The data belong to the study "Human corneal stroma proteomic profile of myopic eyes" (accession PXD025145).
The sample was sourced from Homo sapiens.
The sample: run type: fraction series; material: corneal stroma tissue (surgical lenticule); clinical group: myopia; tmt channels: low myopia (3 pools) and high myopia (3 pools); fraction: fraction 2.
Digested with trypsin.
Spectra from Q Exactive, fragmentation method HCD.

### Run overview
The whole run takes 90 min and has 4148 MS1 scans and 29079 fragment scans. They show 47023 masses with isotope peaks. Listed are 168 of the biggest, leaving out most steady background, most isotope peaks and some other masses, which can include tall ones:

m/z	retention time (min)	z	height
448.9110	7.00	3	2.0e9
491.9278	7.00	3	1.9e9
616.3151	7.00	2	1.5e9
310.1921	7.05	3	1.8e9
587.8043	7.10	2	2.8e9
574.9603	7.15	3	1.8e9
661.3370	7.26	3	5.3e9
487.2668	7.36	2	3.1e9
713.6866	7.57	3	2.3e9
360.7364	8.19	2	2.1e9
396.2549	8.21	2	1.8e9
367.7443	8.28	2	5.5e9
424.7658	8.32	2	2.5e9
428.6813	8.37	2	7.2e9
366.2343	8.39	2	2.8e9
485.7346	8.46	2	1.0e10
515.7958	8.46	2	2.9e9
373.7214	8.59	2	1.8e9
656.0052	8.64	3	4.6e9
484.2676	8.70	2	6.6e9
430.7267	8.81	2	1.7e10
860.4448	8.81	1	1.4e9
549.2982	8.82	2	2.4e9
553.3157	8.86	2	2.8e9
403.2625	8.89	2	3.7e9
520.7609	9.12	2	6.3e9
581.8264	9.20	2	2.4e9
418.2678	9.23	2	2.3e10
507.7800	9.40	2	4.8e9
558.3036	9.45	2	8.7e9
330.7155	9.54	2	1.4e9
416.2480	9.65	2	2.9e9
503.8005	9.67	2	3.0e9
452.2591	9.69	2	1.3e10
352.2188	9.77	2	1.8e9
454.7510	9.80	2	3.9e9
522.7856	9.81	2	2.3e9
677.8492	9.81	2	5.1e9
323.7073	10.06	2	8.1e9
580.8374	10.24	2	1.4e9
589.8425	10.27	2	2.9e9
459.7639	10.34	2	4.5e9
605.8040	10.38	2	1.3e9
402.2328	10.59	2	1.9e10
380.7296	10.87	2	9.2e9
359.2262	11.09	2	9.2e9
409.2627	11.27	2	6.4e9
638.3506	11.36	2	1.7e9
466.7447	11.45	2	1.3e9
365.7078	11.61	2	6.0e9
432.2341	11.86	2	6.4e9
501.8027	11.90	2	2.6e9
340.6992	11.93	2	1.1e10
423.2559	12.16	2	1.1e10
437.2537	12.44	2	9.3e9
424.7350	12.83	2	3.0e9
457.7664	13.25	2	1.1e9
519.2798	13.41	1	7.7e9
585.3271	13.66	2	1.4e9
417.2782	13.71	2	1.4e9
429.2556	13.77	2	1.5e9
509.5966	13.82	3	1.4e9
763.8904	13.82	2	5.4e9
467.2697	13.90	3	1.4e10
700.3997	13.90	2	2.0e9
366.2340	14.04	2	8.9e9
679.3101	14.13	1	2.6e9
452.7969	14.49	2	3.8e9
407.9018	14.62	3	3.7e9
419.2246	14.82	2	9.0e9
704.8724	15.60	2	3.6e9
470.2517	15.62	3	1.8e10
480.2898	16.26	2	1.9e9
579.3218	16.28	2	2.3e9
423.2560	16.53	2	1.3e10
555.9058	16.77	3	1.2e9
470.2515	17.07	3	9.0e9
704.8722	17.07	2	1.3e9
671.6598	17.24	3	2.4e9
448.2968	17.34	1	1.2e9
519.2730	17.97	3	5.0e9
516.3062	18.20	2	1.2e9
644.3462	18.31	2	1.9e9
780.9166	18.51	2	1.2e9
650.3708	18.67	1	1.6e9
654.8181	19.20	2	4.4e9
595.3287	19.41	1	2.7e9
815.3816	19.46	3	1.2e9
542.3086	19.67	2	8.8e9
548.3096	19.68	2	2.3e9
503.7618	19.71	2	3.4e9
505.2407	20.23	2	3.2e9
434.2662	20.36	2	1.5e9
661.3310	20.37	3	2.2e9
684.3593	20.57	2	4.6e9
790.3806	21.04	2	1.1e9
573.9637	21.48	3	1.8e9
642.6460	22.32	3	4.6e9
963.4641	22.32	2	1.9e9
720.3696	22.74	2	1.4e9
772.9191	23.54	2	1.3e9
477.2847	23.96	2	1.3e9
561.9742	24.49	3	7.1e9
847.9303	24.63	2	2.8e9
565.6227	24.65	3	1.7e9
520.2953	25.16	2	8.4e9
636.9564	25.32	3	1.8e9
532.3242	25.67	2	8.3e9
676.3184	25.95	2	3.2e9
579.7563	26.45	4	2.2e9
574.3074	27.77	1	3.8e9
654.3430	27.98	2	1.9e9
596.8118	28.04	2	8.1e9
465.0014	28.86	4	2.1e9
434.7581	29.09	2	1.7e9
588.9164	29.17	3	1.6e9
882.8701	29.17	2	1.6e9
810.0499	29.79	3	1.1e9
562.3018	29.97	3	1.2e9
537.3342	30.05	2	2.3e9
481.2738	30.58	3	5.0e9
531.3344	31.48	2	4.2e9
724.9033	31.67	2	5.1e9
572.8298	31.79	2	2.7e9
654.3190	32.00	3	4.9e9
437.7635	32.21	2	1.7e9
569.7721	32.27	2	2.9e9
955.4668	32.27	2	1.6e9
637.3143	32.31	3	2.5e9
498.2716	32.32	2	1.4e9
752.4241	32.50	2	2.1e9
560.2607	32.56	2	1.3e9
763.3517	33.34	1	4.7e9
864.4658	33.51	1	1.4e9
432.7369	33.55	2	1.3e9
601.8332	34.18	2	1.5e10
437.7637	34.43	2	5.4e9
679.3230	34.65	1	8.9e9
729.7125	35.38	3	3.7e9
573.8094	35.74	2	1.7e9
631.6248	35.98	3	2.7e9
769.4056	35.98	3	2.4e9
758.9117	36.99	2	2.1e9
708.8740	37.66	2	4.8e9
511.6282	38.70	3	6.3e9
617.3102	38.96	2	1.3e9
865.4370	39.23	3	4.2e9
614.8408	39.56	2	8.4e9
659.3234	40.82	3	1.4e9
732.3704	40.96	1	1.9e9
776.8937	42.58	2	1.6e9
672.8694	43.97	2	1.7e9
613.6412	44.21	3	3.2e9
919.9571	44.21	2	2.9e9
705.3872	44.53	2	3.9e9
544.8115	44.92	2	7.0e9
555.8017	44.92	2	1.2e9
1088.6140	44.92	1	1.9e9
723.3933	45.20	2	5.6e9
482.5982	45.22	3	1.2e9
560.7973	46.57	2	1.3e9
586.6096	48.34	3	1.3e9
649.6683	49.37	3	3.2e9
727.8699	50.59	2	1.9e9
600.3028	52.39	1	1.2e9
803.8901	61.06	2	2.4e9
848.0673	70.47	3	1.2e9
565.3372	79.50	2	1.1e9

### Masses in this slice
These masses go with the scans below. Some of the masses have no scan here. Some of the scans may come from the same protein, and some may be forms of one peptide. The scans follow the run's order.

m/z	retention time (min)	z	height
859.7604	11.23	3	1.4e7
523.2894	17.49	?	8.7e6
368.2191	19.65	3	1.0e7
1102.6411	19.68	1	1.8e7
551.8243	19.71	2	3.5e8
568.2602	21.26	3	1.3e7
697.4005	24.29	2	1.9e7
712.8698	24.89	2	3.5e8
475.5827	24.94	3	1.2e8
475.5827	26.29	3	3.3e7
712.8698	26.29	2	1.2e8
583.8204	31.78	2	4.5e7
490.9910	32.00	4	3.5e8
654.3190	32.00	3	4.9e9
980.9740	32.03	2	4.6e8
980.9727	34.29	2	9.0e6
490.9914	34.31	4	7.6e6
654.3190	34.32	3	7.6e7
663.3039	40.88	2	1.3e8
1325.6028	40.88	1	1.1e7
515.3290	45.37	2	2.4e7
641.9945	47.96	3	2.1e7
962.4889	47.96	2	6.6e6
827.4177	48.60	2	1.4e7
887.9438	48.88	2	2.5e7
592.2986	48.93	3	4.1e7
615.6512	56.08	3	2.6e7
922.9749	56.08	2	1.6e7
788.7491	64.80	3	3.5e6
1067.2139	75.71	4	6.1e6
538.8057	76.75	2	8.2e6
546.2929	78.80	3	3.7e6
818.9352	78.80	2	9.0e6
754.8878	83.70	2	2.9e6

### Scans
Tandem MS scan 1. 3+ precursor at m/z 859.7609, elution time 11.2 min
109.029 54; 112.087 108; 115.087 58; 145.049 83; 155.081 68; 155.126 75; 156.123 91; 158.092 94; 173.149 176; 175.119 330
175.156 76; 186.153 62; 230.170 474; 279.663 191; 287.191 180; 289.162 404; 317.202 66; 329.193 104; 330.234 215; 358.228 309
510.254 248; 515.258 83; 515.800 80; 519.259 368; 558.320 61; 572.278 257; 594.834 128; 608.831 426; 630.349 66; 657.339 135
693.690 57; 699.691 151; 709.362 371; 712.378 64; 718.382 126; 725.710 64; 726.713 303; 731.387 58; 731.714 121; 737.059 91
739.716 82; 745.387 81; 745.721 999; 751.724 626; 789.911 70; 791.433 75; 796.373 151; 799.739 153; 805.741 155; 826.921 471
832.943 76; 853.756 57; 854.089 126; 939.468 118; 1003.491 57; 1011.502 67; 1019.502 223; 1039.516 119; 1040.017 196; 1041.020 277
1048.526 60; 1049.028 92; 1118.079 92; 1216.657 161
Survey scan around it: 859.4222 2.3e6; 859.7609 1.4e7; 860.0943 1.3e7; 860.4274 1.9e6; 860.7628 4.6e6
Labelled peaks: none
Proposed peptide: unidentified

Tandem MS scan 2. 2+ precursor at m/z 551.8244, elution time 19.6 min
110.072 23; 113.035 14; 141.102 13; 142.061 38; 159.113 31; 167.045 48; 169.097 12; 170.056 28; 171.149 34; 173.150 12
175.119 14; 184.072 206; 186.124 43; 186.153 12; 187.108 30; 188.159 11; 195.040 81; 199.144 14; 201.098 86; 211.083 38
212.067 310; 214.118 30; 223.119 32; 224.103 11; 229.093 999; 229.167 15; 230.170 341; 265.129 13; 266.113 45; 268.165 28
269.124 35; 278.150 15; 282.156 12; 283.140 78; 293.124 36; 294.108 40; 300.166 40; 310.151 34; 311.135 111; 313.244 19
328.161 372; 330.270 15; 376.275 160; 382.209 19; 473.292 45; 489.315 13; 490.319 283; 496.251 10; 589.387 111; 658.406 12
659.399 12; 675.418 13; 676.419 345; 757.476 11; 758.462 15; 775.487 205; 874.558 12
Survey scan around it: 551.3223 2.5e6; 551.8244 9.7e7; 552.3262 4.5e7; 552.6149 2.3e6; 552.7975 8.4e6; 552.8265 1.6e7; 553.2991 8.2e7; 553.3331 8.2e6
Labelled peaks:
mz,ion
376.275,y(1)
490.319,y(2)
589.387,y(3)
676.419,y(4)
775.487,y(5)
874.558,y(6)
229.093,b(2)
328.161,b(3)
473.292,y(2)-NH3
658.406,y(4)-H2O
757.476,y(5)-H2O
758.462,y(5)-NH3
211.083,b(2)-H2O
212.067,b(2)-NH3
310.151,b(3)-H2O
311.135,b(3)-NH3
496.251,b(5)-H2O
201.098,a(2)
300.166,a(3)
159.113,int(VS-CO)
169.097,int(VS-H2O)
171.149,int(VV-CO)
186.124,int(NV-CO)
187.108,int(VS)
199.144,int(VV)
214.118,int(NV)
230.170,whole tag
Proposed peptide: NNVVSVNK[+229.1629], 0.99
From: Transforming growth factor-beta-induced protein ig-h3 (TGFBI, Q15582)

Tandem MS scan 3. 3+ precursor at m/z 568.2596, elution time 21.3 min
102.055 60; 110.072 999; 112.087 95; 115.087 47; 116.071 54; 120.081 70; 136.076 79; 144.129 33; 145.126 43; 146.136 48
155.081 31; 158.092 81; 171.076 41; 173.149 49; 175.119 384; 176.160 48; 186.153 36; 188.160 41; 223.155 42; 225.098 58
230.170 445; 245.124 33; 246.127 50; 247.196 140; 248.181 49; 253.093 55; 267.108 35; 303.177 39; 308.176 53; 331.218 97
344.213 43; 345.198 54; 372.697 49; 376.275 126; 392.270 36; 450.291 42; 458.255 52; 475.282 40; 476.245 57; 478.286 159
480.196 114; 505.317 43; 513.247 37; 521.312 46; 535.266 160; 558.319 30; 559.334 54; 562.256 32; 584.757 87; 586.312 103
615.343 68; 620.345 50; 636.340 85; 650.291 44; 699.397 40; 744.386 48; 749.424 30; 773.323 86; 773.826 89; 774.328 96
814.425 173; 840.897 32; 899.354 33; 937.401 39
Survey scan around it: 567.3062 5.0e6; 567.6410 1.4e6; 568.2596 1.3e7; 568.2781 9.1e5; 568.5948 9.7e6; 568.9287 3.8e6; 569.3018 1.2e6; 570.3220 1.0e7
Labelled peaks:
mz,ion
175.119,y(1)
535.266,y(4)
650.291,y(5)
480.196,y(8)^2+
331.218,b(1)
478.286,b(2)
615.343,b(3)
308.176,b(3)^2+
744.386,b(4)
372.697,b(4)^2+
584.757,b(8)^2+
158.092,y(1)-NH3
245.124,y(2)-NH3
450.291,a(2)
562.256,prec-H2O^3+
267.108,int(HE)
102.055,Imm-E
110.072,Imm-H
112.087,Imm-R-NH3
120.081,Imm-F
230.170,whole tag
Proposed peptide: [+229.1629]-TFHEASEDC[+57.0215]ISR + a sodium ion in place of a proton (+21.982 Da) (site open), 0.90
From: Tetranectin (CLEC3B, P05452)

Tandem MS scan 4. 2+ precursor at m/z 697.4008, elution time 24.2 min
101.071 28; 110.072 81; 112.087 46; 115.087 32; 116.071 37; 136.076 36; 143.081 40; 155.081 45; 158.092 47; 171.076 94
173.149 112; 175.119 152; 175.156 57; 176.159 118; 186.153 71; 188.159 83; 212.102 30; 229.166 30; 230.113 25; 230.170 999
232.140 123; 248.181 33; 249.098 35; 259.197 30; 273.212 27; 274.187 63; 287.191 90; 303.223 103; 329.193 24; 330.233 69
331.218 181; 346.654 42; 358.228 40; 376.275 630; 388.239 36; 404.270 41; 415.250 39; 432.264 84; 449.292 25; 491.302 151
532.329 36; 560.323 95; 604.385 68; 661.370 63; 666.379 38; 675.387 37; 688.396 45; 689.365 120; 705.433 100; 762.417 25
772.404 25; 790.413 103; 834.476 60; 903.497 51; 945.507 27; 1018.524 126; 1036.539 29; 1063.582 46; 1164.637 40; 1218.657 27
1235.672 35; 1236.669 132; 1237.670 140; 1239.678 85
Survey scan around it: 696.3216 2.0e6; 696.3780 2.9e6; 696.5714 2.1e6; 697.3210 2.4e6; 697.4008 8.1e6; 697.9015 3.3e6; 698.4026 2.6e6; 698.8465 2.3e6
Labelled peaks:
mz,ion
376.275,y(1)
491.302,y(2)
604.385,y(3)
705.433,y(4)
834.476,y(5)
1063.582,y(7)
331.218,b(1)
432.264,b(2)
560.323,b(3)
689.365,b(4)
790.413,b(5)
903.497,b(6)
1018.524,b(7)
945.507,y(6)-NH3
772.404,b(5)-H2O
303.223,a(1)
404.270,a(2)
532.329,a(3)
661.370,a(4)
762.417,a(5)
688.396,prec-H2O^2+
101.071,Imm-Q
230.170,whole tag
Proposed peptide: [+229.1629]-TTQETIDK[+229.1629], 0.99
From: Adipogenesis regulatory factor (ADIRF, Q15847)

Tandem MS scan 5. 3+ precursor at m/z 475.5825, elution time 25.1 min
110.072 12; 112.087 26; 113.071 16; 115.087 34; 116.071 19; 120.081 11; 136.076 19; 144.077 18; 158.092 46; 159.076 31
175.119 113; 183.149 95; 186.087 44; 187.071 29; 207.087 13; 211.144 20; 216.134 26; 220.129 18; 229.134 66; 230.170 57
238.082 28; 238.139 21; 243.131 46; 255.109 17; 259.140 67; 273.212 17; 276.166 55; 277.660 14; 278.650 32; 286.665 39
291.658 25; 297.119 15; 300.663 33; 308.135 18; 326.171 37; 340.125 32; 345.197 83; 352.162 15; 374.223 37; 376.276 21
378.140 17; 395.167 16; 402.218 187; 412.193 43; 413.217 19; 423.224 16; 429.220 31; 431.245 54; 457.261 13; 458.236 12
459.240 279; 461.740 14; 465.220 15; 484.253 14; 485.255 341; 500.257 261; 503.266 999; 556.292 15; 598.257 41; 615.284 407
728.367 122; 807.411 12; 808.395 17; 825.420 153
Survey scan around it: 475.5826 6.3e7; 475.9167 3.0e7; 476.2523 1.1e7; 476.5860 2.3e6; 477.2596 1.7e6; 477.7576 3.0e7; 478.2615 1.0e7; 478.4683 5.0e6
Labelled peaks:
mz,ion
175.119,y(1)
276.166,y(2)
429.220,y(3)
500.257,y(4)
615.284,y(5)
728.367,y(6)
825.420,y(7)
413.217,y(7)^2+
461.740,y(8)^2+
345.197,b(1)
402.218,b(2)
503.266,b(3)
158.092,y(1)-NH3
259.140,y(2)-NH3
412.193,y(3)-NH3
598.257,y(5)-NH3
807.411,y(7)-H2O
808.395,y(7)-NH3
485.255,b(3)-H2O
374.223,a(2)
159.076,int(GT)
183.149,int(PI-CO)
187.071,int(DA)
211.144,int(PI)
255.109,int(H[+15.9949]T)
326.171,int(PID)
340.125,int(DAH[+15.9949])
423.224,int(PPID)
110.072,Imm-H
112.087,Imm-R-NH3
230.170,whole tag
Proposed peptide: [+229.1629]-DGTPPIDAH[+15.9949]TR, 0.90
From: Transforming growth factor-beta-induced protein ig-h3 (TGFBI, Q15582)

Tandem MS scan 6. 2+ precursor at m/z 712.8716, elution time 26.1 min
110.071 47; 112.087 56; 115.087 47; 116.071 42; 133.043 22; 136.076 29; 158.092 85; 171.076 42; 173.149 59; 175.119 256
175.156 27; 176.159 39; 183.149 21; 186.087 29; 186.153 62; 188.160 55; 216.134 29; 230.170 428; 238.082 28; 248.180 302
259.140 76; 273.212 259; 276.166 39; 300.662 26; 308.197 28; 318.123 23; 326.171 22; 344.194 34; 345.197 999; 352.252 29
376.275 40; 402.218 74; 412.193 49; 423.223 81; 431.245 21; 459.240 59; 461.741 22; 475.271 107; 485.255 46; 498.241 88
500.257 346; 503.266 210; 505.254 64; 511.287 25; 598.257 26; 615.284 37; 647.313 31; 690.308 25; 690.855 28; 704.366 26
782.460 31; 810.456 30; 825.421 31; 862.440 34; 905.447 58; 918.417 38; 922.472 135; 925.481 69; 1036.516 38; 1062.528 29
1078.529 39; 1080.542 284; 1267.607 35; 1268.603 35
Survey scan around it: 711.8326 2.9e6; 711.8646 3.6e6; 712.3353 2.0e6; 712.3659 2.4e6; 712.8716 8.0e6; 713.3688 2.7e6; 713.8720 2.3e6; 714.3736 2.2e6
Same neutral mass as scan 5, in a different charge state. Recurring here: scan 5's b(2), b(3), y(1), y(2), y(4), y(5), y(7) and y(8)^2+.
Labelled peaks:
mz,ion
175.119,y(1)
276.166,y(2)
500.257,y(4)
615.284,y(5)
825.421,y(7)
922.472,y(8)
461.741,y(8)^2+
1080.542,y(10)
345.197,b(1)
402.218,b(2)
503.266,b(3)
810.456,b(6)
925.481,b(7)
158.092,y(1)-NH3
259.140,y(2)-NH3
412.193,y(3)-NH3
598.257,y(5)-NH3
905.447,y(8)-NH3
1062.528,y(10)-H2O
485.255,b(3)-H2O
475.271,a(3)
782.460,a(6)
308.197,int(PPI)
326.171,int(PID)
423.223,int(PPID)
647.313,int(PPIDAH[+15.9949])
110.071,Imm-H
112.087,Imm-R-NH3
230.170,whole tag
Proposed peptide: [+229.1629]-DGTPPIDAH[+15.9949]TR, 0.75; another sequence or form, 0.25
From: Transforming growth factor-beta-induced protein ig-h3 (TGFBI, Q15582), if the peptide is right

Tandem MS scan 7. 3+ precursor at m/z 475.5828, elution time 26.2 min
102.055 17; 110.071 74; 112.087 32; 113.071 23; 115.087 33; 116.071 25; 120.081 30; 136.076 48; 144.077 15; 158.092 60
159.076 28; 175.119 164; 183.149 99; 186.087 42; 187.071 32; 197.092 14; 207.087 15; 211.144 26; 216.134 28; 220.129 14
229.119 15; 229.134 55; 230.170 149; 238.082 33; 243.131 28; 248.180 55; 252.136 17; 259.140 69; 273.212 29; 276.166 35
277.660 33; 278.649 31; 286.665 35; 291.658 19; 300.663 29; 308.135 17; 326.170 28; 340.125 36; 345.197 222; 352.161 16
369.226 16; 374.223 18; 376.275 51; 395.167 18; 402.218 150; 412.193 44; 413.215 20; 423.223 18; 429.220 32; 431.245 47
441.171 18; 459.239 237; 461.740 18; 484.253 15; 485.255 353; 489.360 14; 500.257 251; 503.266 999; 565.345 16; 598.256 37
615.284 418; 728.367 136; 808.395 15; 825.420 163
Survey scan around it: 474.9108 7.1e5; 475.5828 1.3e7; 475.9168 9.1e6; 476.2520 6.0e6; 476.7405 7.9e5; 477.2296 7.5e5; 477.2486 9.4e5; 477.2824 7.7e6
The same precursor as scan 5. Recurring here: that scan's y(2), y(3), y(4), y(5), y(6), y(7), y(7)^2+ and y(8)^2+.
Labelled peaks:
mz,ion
175.119,y(1)
276.166,y(2)
429.220,y(3)
500.257,y(4)
615.284,y(5)
728.367,y(6)
825.420,y(7)
413.215,y(7)^2+
461.740,y(8)^2+
345.197,b(1)
402.218,b(2)
503.266,b(3)
158.092,y(1)-NH3
259.140,y(2)-NH3
412.193,y(3)-NH3
598.256,y(5)-NH3
808.395,y(7)-NH3
485.255,b(3)-H2O
374.223,a(2)
159.076,int(GT)
183.149,int(PI-CO)
187.071,int(DA)
211.144,int(PI)
229.119,int(ID)
326.170,int(PID)
340.125,int(DAH[+15.9949])
423.223,int(PPID)
441.171,int(DAH[+15.9949]T)
110.071,Imm-H
112.087,Imm-R-NH3
230.170,whole tag
Proposed peptide: [+229.1629]-DGTPPIDAH[+15.9949]TR, 0.90
From: Transforming growth factor-beta-induced protein ig-h3 (TGFBI, Q15582)

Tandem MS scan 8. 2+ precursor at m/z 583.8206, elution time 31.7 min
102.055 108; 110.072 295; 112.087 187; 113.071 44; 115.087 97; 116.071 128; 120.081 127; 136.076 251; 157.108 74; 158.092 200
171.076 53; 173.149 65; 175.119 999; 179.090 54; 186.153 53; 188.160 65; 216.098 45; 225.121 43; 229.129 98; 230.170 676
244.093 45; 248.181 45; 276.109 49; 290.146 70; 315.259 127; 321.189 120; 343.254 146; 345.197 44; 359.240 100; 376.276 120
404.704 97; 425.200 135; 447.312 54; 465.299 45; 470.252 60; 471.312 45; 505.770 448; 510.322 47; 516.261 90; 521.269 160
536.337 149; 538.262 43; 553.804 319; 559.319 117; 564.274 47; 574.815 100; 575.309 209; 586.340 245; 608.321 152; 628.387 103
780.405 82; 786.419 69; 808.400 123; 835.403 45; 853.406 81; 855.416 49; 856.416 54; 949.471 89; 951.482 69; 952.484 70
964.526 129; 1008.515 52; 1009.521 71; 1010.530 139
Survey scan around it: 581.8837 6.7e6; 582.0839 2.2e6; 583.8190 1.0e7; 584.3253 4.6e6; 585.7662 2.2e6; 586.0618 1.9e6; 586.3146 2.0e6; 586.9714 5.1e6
Labelled peaks:
mz,ion
175.119,y(1)
359.240,y(3)
343.254,b(1)
471.312,b(2)
586.340,b(3)
808.400,b(5)
157.108,y(1)-H2O
158.092,y(1)-NH3
229.129,y(2)-NH3
564.274,y(5)-NH3
315.259,a(1)
780.405,a(5)
574.815,prec-H2O^2+
575.309,prec-NH3^2+
112.087,Imm-R-NH3
230.170,whole tag
Proposed peptide: [+229.1629]-LQDAEIAR with a sodium ion in place of a proton (+21.982 Da); the site is not settled, 0.90
From: Protein S100-A6 (S100A6, P06703)

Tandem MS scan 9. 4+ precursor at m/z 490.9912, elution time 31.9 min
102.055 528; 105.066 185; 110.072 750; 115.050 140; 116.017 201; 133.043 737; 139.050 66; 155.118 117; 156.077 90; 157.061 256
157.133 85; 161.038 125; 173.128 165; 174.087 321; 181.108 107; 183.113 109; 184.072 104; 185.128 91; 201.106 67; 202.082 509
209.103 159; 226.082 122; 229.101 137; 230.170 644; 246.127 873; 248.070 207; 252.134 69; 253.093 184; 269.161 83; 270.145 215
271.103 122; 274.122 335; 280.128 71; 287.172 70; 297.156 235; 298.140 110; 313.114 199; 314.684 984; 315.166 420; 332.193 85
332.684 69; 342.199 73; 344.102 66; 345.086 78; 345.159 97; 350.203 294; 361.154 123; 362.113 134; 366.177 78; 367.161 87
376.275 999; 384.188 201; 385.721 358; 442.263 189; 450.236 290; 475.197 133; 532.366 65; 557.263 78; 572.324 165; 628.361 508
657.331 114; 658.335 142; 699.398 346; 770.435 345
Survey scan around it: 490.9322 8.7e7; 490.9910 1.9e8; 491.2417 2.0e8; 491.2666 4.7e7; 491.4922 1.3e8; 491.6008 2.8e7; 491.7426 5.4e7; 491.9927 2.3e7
Labelled peaks:
mz,ion
376.275,y(1)
628.361,y(3)
314.684,y(3)^2+
699.398,y(4)
350.203,y(4)^2+
770.435,y(5)
385.721,y(5)^2+
442.263,y(6)^2+
202.082,b(2)
315.166,b(3)
475.197,b(4)
184.072,b(2)-H2O
297.156,b(3)-H2O
298.140,b(3)-NH3
174.087,a(2)
287.172,a(3)
157.133,int(IA-CO)
181.108,int(AH-CO)
185.128,int(IA)
209.103,int(AH)
246.127,int(LC[+57.0215]-CO)
248.070,int(SC[+57.0215])
253.093,int(HD)
274.122,int(LC[+57.0215])
344.102,int(NSC[+57.0215]-H2O)
345.159,int(C[+57.0215]IA)
361.154,int(SLC[+57.0215])
362.113,int(NSC[+57.0215])
102.055,Imm-E
110.072,Imm-H
133.043,Imm-C(cam)
230.170,whole tag
Proposed peptide: NSLC[+57.0215]IENSC[+57.0215]IAAHDK[+229.1629], 0.99
From: Transforming growth factor-beta-induced protein ig-h3 (TGFBI, Q15582)

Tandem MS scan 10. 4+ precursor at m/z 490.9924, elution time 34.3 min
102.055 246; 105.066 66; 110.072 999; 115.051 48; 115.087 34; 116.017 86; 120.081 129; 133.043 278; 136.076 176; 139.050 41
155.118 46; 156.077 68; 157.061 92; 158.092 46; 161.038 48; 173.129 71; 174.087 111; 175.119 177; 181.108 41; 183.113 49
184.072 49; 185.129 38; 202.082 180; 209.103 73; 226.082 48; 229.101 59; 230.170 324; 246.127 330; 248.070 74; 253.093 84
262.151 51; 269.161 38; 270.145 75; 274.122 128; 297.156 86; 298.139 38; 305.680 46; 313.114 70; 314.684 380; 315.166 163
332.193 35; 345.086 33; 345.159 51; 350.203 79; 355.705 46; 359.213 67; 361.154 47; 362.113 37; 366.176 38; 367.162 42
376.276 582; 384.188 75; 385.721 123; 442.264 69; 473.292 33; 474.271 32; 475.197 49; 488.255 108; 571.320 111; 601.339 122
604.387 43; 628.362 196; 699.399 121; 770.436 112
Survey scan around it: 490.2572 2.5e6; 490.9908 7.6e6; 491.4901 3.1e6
The same precursor as scan 9, but 2 min later. The peaks in common include that scan's y(1), y(3), y(3)^2+, y(4), y(4)^2+, y(5), y(5)^2+ and y(6)^2+.
Labelled peaks:
mz,ion
376.276,y(1)
628.362,y(3)
314.684,y(3)^2+
699.399,y(4)
350.203,y(4)^2+
770.436,y(5)
385.721,y(5)^2+
442.264,y(6)^2+
202.082,b(2)
315.166,b(3)
475.197,b(4)
473.292,y(2)-H2O
305.680,y(3)-H2O^2+
184.072,b(2)-H2O
297.156,b(3)-H2O
298.139,b(3)-NH3
174.087,a(2)
181.108,int(AH-CO)
185.129,int(IA)
209.103,int(AH)
246.127,int(LC[+57.0215]-CO)
248.070,int(SC[+57.0215])
253.093,int(HD)
274.122,int(LC[+57.0215])
345.159,int(C[+57.0215]IA)
361.154,int(SLC[+57.0215])
362.113,int(NSC[+57.0215])
102.055,Imm-E
110.072,Imm-H
133.043,Imm-C(cam)
230.170,whole tag
Proposed peptide: NSLC[+57.0215]IENSC[+57.0215]IAAHDK[+229.1629], 0.99
From: Transforming growth factor-beta-induced protein ig-h3 (TGFBI, Q15582)

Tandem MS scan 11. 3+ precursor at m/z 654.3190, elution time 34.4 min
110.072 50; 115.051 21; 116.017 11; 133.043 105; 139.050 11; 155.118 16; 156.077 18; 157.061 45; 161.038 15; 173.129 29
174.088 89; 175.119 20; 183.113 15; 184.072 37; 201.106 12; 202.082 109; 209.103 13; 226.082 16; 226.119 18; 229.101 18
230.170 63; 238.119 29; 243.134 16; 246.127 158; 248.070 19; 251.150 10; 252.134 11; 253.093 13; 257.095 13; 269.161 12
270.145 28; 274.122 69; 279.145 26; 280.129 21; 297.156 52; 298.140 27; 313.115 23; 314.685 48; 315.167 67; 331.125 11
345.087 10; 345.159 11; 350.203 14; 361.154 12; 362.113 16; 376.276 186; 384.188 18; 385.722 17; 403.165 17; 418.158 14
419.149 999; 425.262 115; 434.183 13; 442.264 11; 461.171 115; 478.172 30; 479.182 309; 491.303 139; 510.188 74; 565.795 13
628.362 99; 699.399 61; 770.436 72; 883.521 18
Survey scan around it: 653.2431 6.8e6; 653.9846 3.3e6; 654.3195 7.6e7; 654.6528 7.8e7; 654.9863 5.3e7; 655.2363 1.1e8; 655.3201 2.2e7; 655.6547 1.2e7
The same neutral mass as scan 9, in a different charge state, but 2 min later. Recurring here: scan 9's y(1), y(3), y(3)^2+, y(4), y(4)^2+, y(5), y(5)^2+ and y(6)^2+.
Labelled peaks:
mz,ion
376.276,y(1)
491.303,y(2)
628.362,y(3)
314.685,y(3)^2+
699.399,y(4)
350.203,y(4)^2+
770.436,y(5)
385.722,y(5)^2+
883.521,y(6)
442.264,y(6)^2+
565.795,y(8)^2+
202.082,b(2)
315.167,b(3)
184.072,b(2)-H2O
297.156,b(3)-H2O
298.140,b(3)-NH3
174.088,a(2)
313.115,int(ENS-H2O)
331.125,int(ENS)
345.159,int(C[+57.0215]IA)
361.154,int(SLC[+57.0215])
362.113,int(NSC[+57.0215])
403.165,int(C[+57.0215]IE)
110.072,Imm-H
133.043,Imm-C(cam)
230.170,whole tag
Proposed peptide: NSLC[+57.0215]IENSC[+57.0215]IAAHDK[+229.1629], 0.99
From: Transforming growth factor-beta-induced protein ig-h3 (TGFBI, Q15582)

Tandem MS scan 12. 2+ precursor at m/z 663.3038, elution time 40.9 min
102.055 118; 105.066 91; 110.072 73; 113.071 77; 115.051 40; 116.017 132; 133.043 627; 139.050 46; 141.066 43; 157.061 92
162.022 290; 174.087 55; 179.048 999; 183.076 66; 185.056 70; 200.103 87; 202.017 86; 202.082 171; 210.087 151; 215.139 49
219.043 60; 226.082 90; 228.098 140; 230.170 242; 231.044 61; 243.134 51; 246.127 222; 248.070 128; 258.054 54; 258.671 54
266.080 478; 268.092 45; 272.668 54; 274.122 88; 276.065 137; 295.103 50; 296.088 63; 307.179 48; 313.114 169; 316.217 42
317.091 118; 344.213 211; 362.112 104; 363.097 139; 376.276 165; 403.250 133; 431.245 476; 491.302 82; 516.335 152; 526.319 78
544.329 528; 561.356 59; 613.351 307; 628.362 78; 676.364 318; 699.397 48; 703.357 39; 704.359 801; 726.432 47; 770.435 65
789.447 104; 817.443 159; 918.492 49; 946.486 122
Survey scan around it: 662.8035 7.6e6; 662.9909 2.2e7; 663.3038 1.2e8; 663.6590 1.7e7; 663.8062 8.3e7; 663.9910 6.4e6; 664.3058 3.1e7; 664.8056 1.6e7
Labelled peaks:
mz,ion
179.048,y(1)
266.080,y(2)
344.213,b(1)
431.245,b(2)
544.329,b(3)
704.359,b(4)
817.443,b(5)
946.486,b(6)
248.070,y(2)-H2O
362.112,y(3)-H2O
363.097,y(3)-NH3
526.319,b(3)-H2O
316.217,a(1)
403.250,a(2)
516.335,a(3)
676.364,a(4)
789.447,a(5)
918.492,a(6)
174.087,int(NS-CO)
202.082,int(NS)
215.139,int(IE-CO)
243.134,int(IE)
246.127,int(LC[+57.0215]-CO)
274.122,int(LC[+57.0215])
102.055,Imm-E
133.043,Imm-C(cam)
230.170,whole tag
Proposed peptide: [+229.1629]-NSLC[+57.0215]IENSC[+57.0215], 0.99
From: Transforming growth factor-beta-induced protein ig-h3 (TGFBI, Q15582)

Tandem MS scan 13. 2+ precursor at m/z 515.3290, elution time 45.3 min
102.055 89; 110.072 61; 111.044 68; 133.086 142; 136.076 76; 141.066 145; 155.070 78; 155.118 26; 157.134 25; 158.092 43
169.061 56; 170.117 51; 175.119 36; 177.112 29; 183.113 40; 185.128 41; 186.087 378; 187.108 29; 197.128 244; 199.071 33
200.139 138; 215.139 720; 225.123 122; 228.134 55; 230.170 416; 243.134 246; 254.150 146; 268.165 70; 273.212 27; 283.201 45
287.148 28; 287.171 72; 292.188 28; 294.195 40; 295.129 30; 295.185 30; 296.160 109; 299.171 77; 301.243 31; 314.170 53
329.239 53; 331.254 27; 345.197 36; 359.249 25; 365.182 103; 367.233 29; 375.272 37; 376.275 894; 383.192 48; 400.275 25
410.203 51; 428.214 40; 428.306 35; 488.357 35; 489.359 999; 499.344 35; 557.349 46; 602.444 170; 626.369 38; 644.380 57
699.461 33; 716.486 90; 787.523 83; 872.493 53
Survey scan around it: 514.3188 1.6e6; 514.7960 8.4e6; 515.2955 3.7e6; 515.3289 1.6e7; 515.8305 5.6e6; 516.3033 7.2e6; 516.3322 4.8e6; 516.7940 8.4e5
Labelled peaks:
mz,ion
376.275,y(1)
489.359,y(2)
602.444,y(3)
716.486,y(4)
787.523,y(5)
243.134,b(2)
314.170,b(3)
428.214,b(4)
359.249,y(1)-NH3
699.461,y(4)-NH3
225.123,b(2)-H2O
296.160,b(3)-H2O
410.203,b(4)-H2O
102.055,a(1)
215.139,a(2)
157.134,int(LA-CO)
158.092,int(AN-CO)
185.128,int(LA)
186.087,int(AN)
200.139,int(NI-CO)
228.134,int(NI)
299.171,int(LAN)
230.170,whole tag
Proposed peptide: ELANILK[+229.1629], 0.98
From: Transforming growth factor-beta-induced protein ig-h3 (TGFBI, Q15582) (or a close relative)

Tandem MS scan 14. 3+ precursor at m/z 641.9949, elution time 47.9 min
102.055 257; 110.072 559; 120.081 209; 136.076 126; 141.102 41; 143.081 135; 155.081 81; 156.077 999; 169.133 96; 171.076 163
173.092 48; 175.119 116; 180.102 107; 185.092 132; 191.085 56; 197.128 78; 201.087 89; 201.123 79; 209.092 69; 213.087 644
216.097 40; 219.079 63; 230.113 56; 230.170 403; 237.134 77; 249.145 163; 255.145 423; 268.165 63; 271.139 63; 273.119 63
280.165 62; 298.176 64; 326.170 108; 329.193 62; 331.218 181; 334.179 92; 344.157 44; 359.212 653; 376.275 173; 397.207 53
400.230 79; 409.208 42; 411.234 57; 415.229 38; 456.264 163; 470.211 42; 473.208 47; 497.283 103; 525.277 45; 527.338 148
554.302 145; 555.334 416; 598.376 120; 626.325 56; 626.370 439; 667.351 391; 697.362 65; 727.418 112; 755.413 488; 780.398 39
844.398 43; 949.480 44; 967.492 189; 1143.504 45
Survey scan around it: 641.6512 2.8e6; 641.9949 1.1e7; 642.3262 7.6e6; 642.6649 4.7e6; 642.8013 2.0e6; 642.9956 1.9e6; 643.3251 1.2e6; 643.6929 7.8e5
Labelled peaks:
mz,ion
156.077,y(1)
255.145,y(2)
411.234,y(4)
525.277,y(5)
626.325,y(6)
697.362,y(7)
844.398,y(8)
359.212,b(1)
456.264,b(2)
555.334,b(3)
626.370,b(4)
755.413,b(5)
967.492,b(7)
237.134,y(2)-H2O
780.398,y(8)-CH4SO
949.480,b(7)-H2O
331.218,a(1)
527.338,a(3)
598.376,a(4)
727.418,a(5)
155.081,int(AT-H2O)
169.133,int(PV-CO)
173.092,int(AT)
185.092,int(PD-CO)
191.085,int(M[+15.9949]A-CO)
197.128,int(PV)
201.087,int(AE)
213.087,int(PD)
216.097,int(TN)
219.079,int(M[+15.9949]A)
268.165,int(PVA)
271.139,int(NGV)
273.119,int(TNG)
326.170,int(PDI)
344.157,int(ATNG)
397.207,int(PVAE)
473.208,int(PDIM[+15.9949])
102.055,Imm-E
110.072,Imm-H
230.170,whole tag
Proposed peptide: [+229.1629]-EPVAEPDIM[+15.9949]ATNGVVH, 0.99
From: Transforming growth factor-beta-induced protein ig-h3 (TGFBI, Q15582)

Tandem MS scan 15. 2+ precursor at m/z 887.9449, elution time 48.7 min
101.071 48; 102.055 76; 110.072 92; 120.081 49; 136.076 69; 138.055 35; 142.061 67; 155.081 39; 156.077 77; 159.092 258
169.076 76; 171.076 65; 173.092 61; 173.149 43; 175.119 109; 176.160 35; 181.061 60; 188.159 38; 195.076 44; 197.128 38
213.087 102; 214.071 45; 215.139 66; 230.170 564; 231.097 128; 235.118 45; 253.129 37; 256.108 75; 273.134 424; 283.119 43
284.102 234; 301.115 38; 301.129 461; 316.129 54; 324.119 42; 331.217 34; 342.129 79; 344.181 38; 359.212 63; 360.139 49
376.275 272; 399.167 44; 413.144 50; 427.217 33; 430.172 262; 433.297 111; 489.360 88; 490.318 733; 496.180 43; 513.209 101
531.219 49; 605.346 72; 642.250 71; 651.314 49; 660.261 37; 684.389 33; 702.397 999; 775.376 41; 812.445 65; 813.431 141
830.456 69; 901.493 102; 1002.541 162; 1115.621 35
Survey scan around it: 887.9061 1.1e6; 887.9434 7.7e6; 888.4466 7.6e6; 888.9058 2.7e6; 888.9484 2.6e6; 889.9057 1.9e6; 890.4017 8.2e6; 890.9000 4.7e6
Labelled peaks:
mz,ion
376.275,y(1)
433.297,y(2)
490.318,y(3)
605.346,y(4)
702.397,y(5)
830.456,y(6)
901.493,y(7)
1002.541,y(8)
1115.621,y(9)
301.129,b(2)
430.172,b(3)
531.219,b(4)
660.261,b(5)
684.389,y(5)-H2O
812.445,y(6)-H2O
813.431,y(6)-NH3
283.119,b(2)-H2O
284.102,b(2)-NH3
413.144,b(3)-NH3
513.209,b(4)-H2O
642.250,b(5)-H2O
273.134,a(2)
155.081,int(TA-H2O)
173.092,int(TA)
197.128,int(IT-H2O)
213.087,int(PD)
215.139,int(IT)
231.097,int(ET)
316.129,int(WE)
342.129,int(ETE-H2O)
344.181,int(TEI)
360.139,int(ETE)
101.071,Imm-Q
102.055,Imm-E
159.092,Imm-W
230.170,whole tag
Proposed peptide: NWETEITAQPDGGK[+229.1629], 0.99
From: Tetranectin (CLEC3B, P05452)

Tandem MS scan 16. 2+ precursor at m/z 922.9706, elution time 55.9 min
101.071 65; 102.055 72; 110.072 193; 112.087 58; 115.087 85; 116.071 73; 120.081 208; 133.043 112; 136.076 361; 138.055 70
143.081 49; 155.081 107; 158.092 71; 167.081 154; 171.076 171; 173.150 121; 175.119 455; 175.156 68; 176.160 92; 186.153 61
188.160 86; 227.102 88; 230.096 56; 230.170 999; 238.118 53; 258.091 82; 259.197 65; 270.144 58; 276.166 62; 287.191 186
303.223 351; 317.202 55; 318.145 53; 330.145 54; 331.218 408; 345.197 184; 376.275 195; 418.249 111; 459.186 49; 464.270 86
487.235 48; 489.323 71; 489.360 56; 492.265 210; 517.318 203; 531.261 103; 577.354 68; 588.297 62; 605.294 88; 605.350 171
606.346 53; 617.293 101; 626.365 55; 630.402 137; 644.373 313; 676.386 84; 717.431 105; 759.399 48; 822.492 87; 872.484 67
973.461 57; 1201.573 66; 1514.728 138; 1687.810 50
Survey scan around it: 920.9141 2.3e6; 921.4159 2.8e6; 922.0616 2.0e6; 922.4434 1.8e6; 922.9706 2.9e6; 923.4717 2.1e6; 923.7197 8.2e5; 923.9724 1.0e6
Labelled peaks:
mz,ion
175.119,y(1)
644.373,y(5)
759.399,y(6)
872.484,y(7)
1514.728,y(12)
331.218,b(1)
588.297,b(3)
973.461,b(6)
1201.573,b(8)
158.092,y(1)-NH3
626.365,y(5)-H2O
492.265,y(8)-H2O^2+
303.223,a(1)
101.071,Imm-Q
102.055,Imm-E
112.087,Imm-R-NH3
133.043,Imm-C(cam)
230.170,whole tag
Proposed peptide: [+229.1629]-TPC[+57.0215]QQELDQVLER, 0.99
From: Insulin-like growth factor-binding protein 2 (IGFBP2, P18065)

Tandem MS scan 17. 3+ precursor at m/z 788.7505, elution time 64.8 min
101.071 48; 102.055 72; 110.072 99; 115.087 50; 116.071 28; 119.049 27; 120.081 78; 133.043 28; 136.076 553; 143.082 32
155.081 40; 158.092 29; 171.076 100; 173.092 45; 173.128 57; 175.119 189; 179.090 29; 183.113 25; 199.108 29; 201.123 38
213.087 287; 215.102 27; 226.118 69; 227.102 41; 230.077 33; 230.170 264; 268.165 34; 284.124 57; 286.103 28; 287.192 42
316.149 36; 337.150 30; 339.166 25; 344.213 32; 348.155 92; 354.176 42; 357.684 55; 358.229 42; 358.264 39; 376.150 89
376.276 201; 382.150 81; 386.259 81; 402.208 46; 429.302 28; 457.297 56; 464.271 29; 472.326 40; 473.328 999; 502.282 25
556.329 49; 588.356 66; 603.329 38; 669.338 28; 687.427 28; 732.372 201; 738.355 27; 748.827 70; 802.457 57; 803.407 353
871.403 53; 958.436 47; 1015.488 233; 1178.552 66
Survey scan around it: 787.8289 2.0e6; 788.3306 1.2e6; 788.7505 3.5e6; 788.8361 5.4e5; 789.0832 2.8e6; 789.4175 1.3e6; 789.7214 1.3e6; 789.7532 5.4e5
Labelled peaks:
mz,ion
376.276,y(1)
473.328,y(2)
588.356,y(3)
687.427,y(4)
802.457,y(5)
344.213,b(1)
502.282,b(3)
603.329,b(4)
732.372,b(5)
803.407,b(6)
1015.488,b(8)
1178.552,b(9)
358.264,y(1)-H2O
155.081,int(AT-H2O)
173.092,int(AT)
173.128,int(TV-CO)
183.113,int(TV-H2O)
201.123,int(TV)
213.087,int(PD)
215.102,int(VD)
284.124,int(APD)
316.149,int(TVD)
376.150,int(PDY)
102.055,Imm-E
136.076,Imm-Y
230.170,whole tag
Proposed peptide: [+229.1629]-NTGTEAPDYLATVDVDPK[+229.1629], 0.99
From: Methanethiol oxidase (SELENBP1, Q13228)

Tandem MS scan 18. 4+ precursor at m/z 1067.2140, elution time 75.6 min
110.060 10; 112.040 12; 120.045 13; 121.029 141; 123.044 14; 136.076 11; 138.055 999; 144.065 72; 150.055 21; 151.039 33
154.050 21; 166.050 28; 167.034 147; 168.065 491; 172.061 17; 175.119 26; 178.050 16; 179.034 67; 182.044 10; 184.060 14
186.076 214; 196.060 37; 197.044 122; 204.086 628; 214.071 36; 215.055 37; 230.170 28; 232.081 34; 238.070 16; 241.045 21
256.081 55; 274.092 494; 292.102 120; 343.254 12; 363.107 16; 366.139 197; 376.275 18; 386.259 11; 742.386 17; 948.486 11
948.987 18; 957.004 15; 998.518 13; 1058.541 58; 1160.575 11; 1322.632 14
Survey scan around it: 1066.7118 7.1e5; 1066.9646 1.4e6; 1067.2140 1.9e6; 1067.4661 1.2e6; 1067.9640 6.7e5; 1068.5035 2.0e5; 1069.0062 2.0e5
Labelled peaks:
mz,ion
175.119,y(1)
742.386,y(5)
343.254,b(1)
138.055,ox HexNAc fragment
144.065,ox HexNAc fragment
168.065,ox HexNAc-2H2O
186.076,ox HexNAc-H2O
204.086,ox HexNAc
366.139,ox HexHexNAc
957.004,Y0^2+
1058.541,Y1^2+
136.076,Imm-Y
230.170,whole tag
Proposed peptide: [+229.1629]-LANLTQGEDQYYLR with an N-glycan of about 2353 Da, composition not settled, 0.90
From: Clusterin (CLU, P10909)

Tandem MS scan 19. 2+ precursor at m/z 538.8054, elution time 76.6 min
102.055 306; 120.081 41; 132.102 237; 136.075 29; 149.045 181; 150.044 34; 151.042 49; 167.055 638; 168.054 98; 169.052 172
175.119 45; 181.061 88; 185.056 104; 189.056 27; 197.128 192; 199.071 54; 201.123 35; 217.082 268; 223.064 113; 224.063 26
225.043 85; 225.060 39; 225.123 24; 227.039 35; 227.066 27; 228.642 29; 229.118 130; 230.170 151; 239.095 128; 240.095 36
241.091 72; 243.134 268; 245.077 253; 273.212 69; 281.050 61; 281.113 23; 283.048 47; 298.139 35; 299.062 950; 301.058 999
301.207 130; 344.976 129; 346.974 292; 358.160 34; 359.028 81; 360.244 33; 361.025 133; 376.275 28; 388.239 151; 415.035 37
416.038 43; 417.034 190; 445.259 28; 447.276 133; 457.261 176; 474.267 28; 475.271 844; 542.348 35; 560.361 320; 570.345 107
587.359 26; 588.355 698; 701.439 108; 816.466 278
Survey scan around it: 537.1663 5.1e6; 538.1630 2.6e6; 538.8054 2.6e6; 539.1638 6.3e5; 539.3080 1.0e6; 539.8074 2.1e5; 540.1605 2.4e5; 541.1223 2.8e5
Labelled peaks:
mz,ion
132.102,y(1)
301.207,b(1)
388.239,b(2)
475.271,b(3)
588.355,b(4)
701.439,b(5)
816.466,b(6)
243.134,y(2)-H2O
358.160,y(3)-H2O
457.261,b(3)-H2O
570.345,b(4)-H2O
273.212,a(1)
360.244,a(2)
447.276,a(3)
560.361,a(4)
102.055,Imm-E
230.170,whole tag
Proposed peptide: [+229.1629]-ASSIIDEL, 0.99
From: Clusterin (CLU, P10909)

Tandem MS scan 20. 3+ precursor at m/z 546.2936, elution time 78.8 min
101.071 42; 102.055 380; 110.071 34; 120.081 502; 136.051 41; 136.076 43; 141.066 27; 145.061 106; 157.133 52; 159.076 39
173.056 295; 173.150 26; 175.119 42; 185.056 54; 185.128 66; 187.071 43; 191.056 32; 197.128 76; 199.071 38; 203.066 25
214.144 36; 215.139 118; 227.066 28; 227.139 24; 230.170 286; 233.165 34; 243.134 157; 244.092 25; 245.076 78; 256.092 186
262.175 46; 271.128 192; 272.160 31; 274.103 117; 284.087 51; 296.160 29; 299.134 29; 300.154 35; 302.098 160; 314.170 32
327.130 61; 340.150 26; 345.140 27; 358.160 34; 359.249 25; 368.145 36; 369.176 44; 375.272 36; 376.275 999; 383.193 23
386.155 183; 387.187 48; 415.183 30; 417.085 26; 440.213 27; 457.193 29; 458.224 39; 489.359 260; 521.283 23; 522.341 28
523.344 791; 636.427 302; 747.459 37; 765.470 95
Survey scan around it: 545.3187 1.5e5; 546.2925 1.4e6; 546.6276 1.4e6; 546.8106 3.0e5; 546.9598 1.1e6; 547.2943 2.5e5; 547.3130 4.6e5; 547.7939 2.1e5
Labelled peaks:
mz,ion
376.275,y(1)
523.344,y(2)
262.175,y(2)^2+
636.427,y(3)
765.470,y(4)
173.056,b(2)
302.098,b(3)
415.183,b(4)
359.249,y(1)-NH3
747.459,y(4)-H2O
284.087,b(3)-H2O
145.061,a(2)
274.103,a(3)
387.187,a(4)
141.066,int(SA-H2O)
157.133,int(LA-CO)
159.076,int(SA)
185.056,int(DS-H2O)
185.128,int(LA)
187.071,int(AD)
203.066,int(DS)
215.139,int(EL-CO)
227.066,int(DE-H2O)
243.134,int(EL)
245.076,int(DE)
272.160,int(SAL)
296.160,int(ELA-H2O)
300.154,int(LAD)
314.170,int(ELA)
340.150,int(DEL-H2O)
345.140,int(ADSA)
358.160,int(DEL)
102.055,Imm-E
120.081,Imm-F
230.170,whole tag
Proposed peptide: GDELADSALEIFK[+229.1629], 0.99
From: Transforming growth factor-beta-induced protein ig-h3 (TGFBI, Q15582)

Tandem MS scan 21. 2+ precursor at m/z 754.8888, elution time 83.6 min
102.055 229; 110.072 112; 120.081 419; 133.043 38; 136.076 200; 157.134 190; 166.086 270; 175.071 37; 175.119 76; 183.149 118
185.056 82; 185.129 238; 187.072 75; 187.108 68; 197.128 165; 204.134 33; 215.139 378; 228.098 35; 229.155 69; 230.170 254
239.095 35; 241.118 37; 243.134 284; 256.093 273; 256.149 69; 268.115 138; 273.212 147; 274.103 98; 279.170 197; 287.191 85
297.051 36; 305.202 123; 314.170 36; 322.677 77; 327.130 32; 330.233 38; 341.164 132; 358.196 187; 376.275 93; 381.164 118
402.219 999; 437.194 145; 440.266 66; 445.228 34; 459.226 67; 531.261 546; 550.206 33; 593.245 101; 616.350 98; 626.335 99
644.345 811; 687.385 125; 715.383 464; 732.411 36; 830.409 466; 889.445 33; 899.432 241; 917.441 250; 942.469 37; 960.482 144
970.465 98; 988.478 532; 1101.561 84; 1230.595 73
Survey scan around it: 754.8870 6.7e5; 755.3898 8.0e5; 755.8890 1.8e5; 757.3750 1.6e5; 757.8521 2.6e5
Labelled peaks:
mz,ion
166.086,y(1)
279.170,y(2)
287.191,b(1)
402.219,b(2)
531.261,b(3)
644.345,b(4)
715.383,b(5)
830.409,b(6)
917.441,b(7)
988.478,b(8)
1101.561,b(9)
1230.595,b(10)
626.335,b(4)-H2O
899.432,b(7)-H2O
970.465,b(8)-H2O
616.350,a(4)
687.385,a(5)
889.445,a(7)
960.482,a(8)
157.134,int(LA-CO)
185.129,int(LA)
187.072,int(AD)
215.139,int(EL-CO)
243.134,int(EL)
256.093,int(ADS-H2O)
274.103,int(ADS)
314.170,int(ELA)
102.055,Imm-E
120.081,Imm-F
230.170,whole tag
Proposed peptide: [+229.1629]-GDELADSALEIF, 0.99
From: Transforming growth factor-beta-induced protein ig-h3 (TGFBI, Q15582)

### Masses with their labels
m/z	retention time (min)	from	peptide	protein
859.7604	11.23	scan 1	not assigned	-
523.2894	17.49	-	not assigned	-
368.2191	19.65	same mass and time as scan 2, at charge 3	NNVVSVNK[+229.1629]	TGFBI
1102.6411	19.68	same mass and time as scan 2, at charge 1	NNVVSVNK[+229.1629]	TGFBI
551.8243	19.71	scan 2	NNVVSVNK[+229.1629]	TGFBI
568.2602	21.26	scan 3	[+229.1629]-TFHEASEDC[+57.0215]ISR + a sodium ion in place of a proton (+21.982 Da) (site open)	CLEC3B
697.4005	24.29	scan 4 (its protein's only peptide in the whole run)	[+229.1629]-TTQETIDK[+229.1629]	ADIRF (rests on one peptide)
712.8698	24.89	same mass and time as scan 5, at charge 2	[+229.1629]-DGTPPIDAH[+15.9949]TR	TGFBI
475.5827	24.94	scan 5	[+229.1629]-DGTPPIDAH[+15.9949]TR	TGFBI
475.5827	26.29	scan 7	[+229.1629]-DGTPPIDAH[+15.9949]TR	TGFBI
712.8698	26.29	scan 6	[+229.1629]-DGTPPIDAH[+15.9949]TR (uncertain)	TGFBI, if the peptide is right
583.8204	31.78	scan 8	[+229.1629]-LQDAEIAR with a sodium ion in place of a proton (+21.982 Da) (unlocalised)	S100A6
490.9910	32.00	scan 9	NSLC[+57.0215]IENSC[+57.0215]IAAHDK[+229.1629]	TGFBI
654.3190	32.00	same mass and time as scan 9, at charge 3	NSLC[+57.0215]IENSC[+57.0215]IAAHDK[+229.1629]	TGFBI
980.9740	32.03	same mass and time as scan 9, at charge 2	NSLC[+57.0215]IENSC[+57.0215]IAAHDK[+229.1629]	TGFBI
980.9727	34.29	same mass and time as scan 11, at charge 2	NSLC[+57.0215]IENSC[+57.0215]IAAHDK[+229.1629]	TGFBI
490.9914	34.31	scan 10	NSLC[+57.0215]IENSC[+57.0215]IAAHDK[+229.1629]	TGFBI
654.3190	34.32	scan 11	NSLC[+57.0215]IENSC[+57.0215]IAAHDK[+229.1629]	TGFBI
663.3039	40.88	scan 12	[+229.1629]-NSLC[+57.0215]IENSC[+57.0215]	TGFBI
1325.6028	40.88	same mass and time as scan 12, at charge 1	[+229.1629]-NSLC[+57.0215]IENSC[+57.0215]	TGFBI
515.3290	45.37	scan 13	ELANILK[+229.1629]	TGFBI (or a close relative)
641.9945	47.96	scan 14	[+229.1629]-EPVAEPDIM[+15.9949]ATNGVVH	TGFBI
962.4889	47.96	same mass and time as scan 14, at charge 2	[+229.1629]-EPVAEPDIM[+15.9949]ATNGVVH	TGFBI
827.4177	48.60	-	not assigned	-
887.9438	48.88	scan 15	NWETEITAQPDGGK[+229.1629]	CLEC3B
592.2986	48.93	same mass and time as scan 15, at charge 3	NWETEITAQPDGGK[+229.1629]	CLEC3B
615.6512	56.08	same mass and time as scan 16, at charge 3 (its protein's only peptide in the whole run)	[+229.1629]-TPC[+57.0215]QQELDQVLER	IGFBP2 (rests on one peptide)
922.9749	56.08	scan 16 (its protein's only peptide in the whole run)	[+229.1629]-TPC[+57.0215]QQELDQVLER	IGFBP2 (rests on one peptide)
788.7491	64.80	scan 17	[+229.1629]-NTGTEAPDYLATVDVDPK[+229.1629]	SELENBP1
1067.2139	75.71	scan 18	[+229.1629]-LANLTQGEDQYYLR carrying about 2353 Da of N-glycan of unsettled composition	CLU
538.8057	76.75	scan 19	[+229.1629]-ASSIIDEL	CLU
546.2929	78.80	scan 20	GDELADSALEIFK[+229.1629]	TGFBI
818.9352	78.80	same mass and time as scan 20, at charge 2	GDELADSALEIFK[+229.1629]	TGFBI
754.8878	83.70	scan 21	[+229.1629]-GDELADSALEIF	TGFBI

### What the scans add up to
- Scans 2, 5, 7, 9, 10, 11, 12, 13, 14, 20 and 21: 8 peptides of Transforming growth factor-beta-induced protein ig-h3 (TGFBI, Q15582). These scans cover residues 422-432, 470-484, 564-570, 603-626 and 643-655 of its 683 residues. 1 of the peptides could also come from a close relative. Scan 6 may belong here too.
- Scans 3 and 15: 2 peptides of Tetranectin (CLEC3B, P05452). These scans cover residues 90-101 and 156-169 of its 202 residues.
- Scans 18 and 19: 2 peptides of Clusterin (CLU, P10909). These scans cover residues 183-190 and 372-385 of its 449 residues.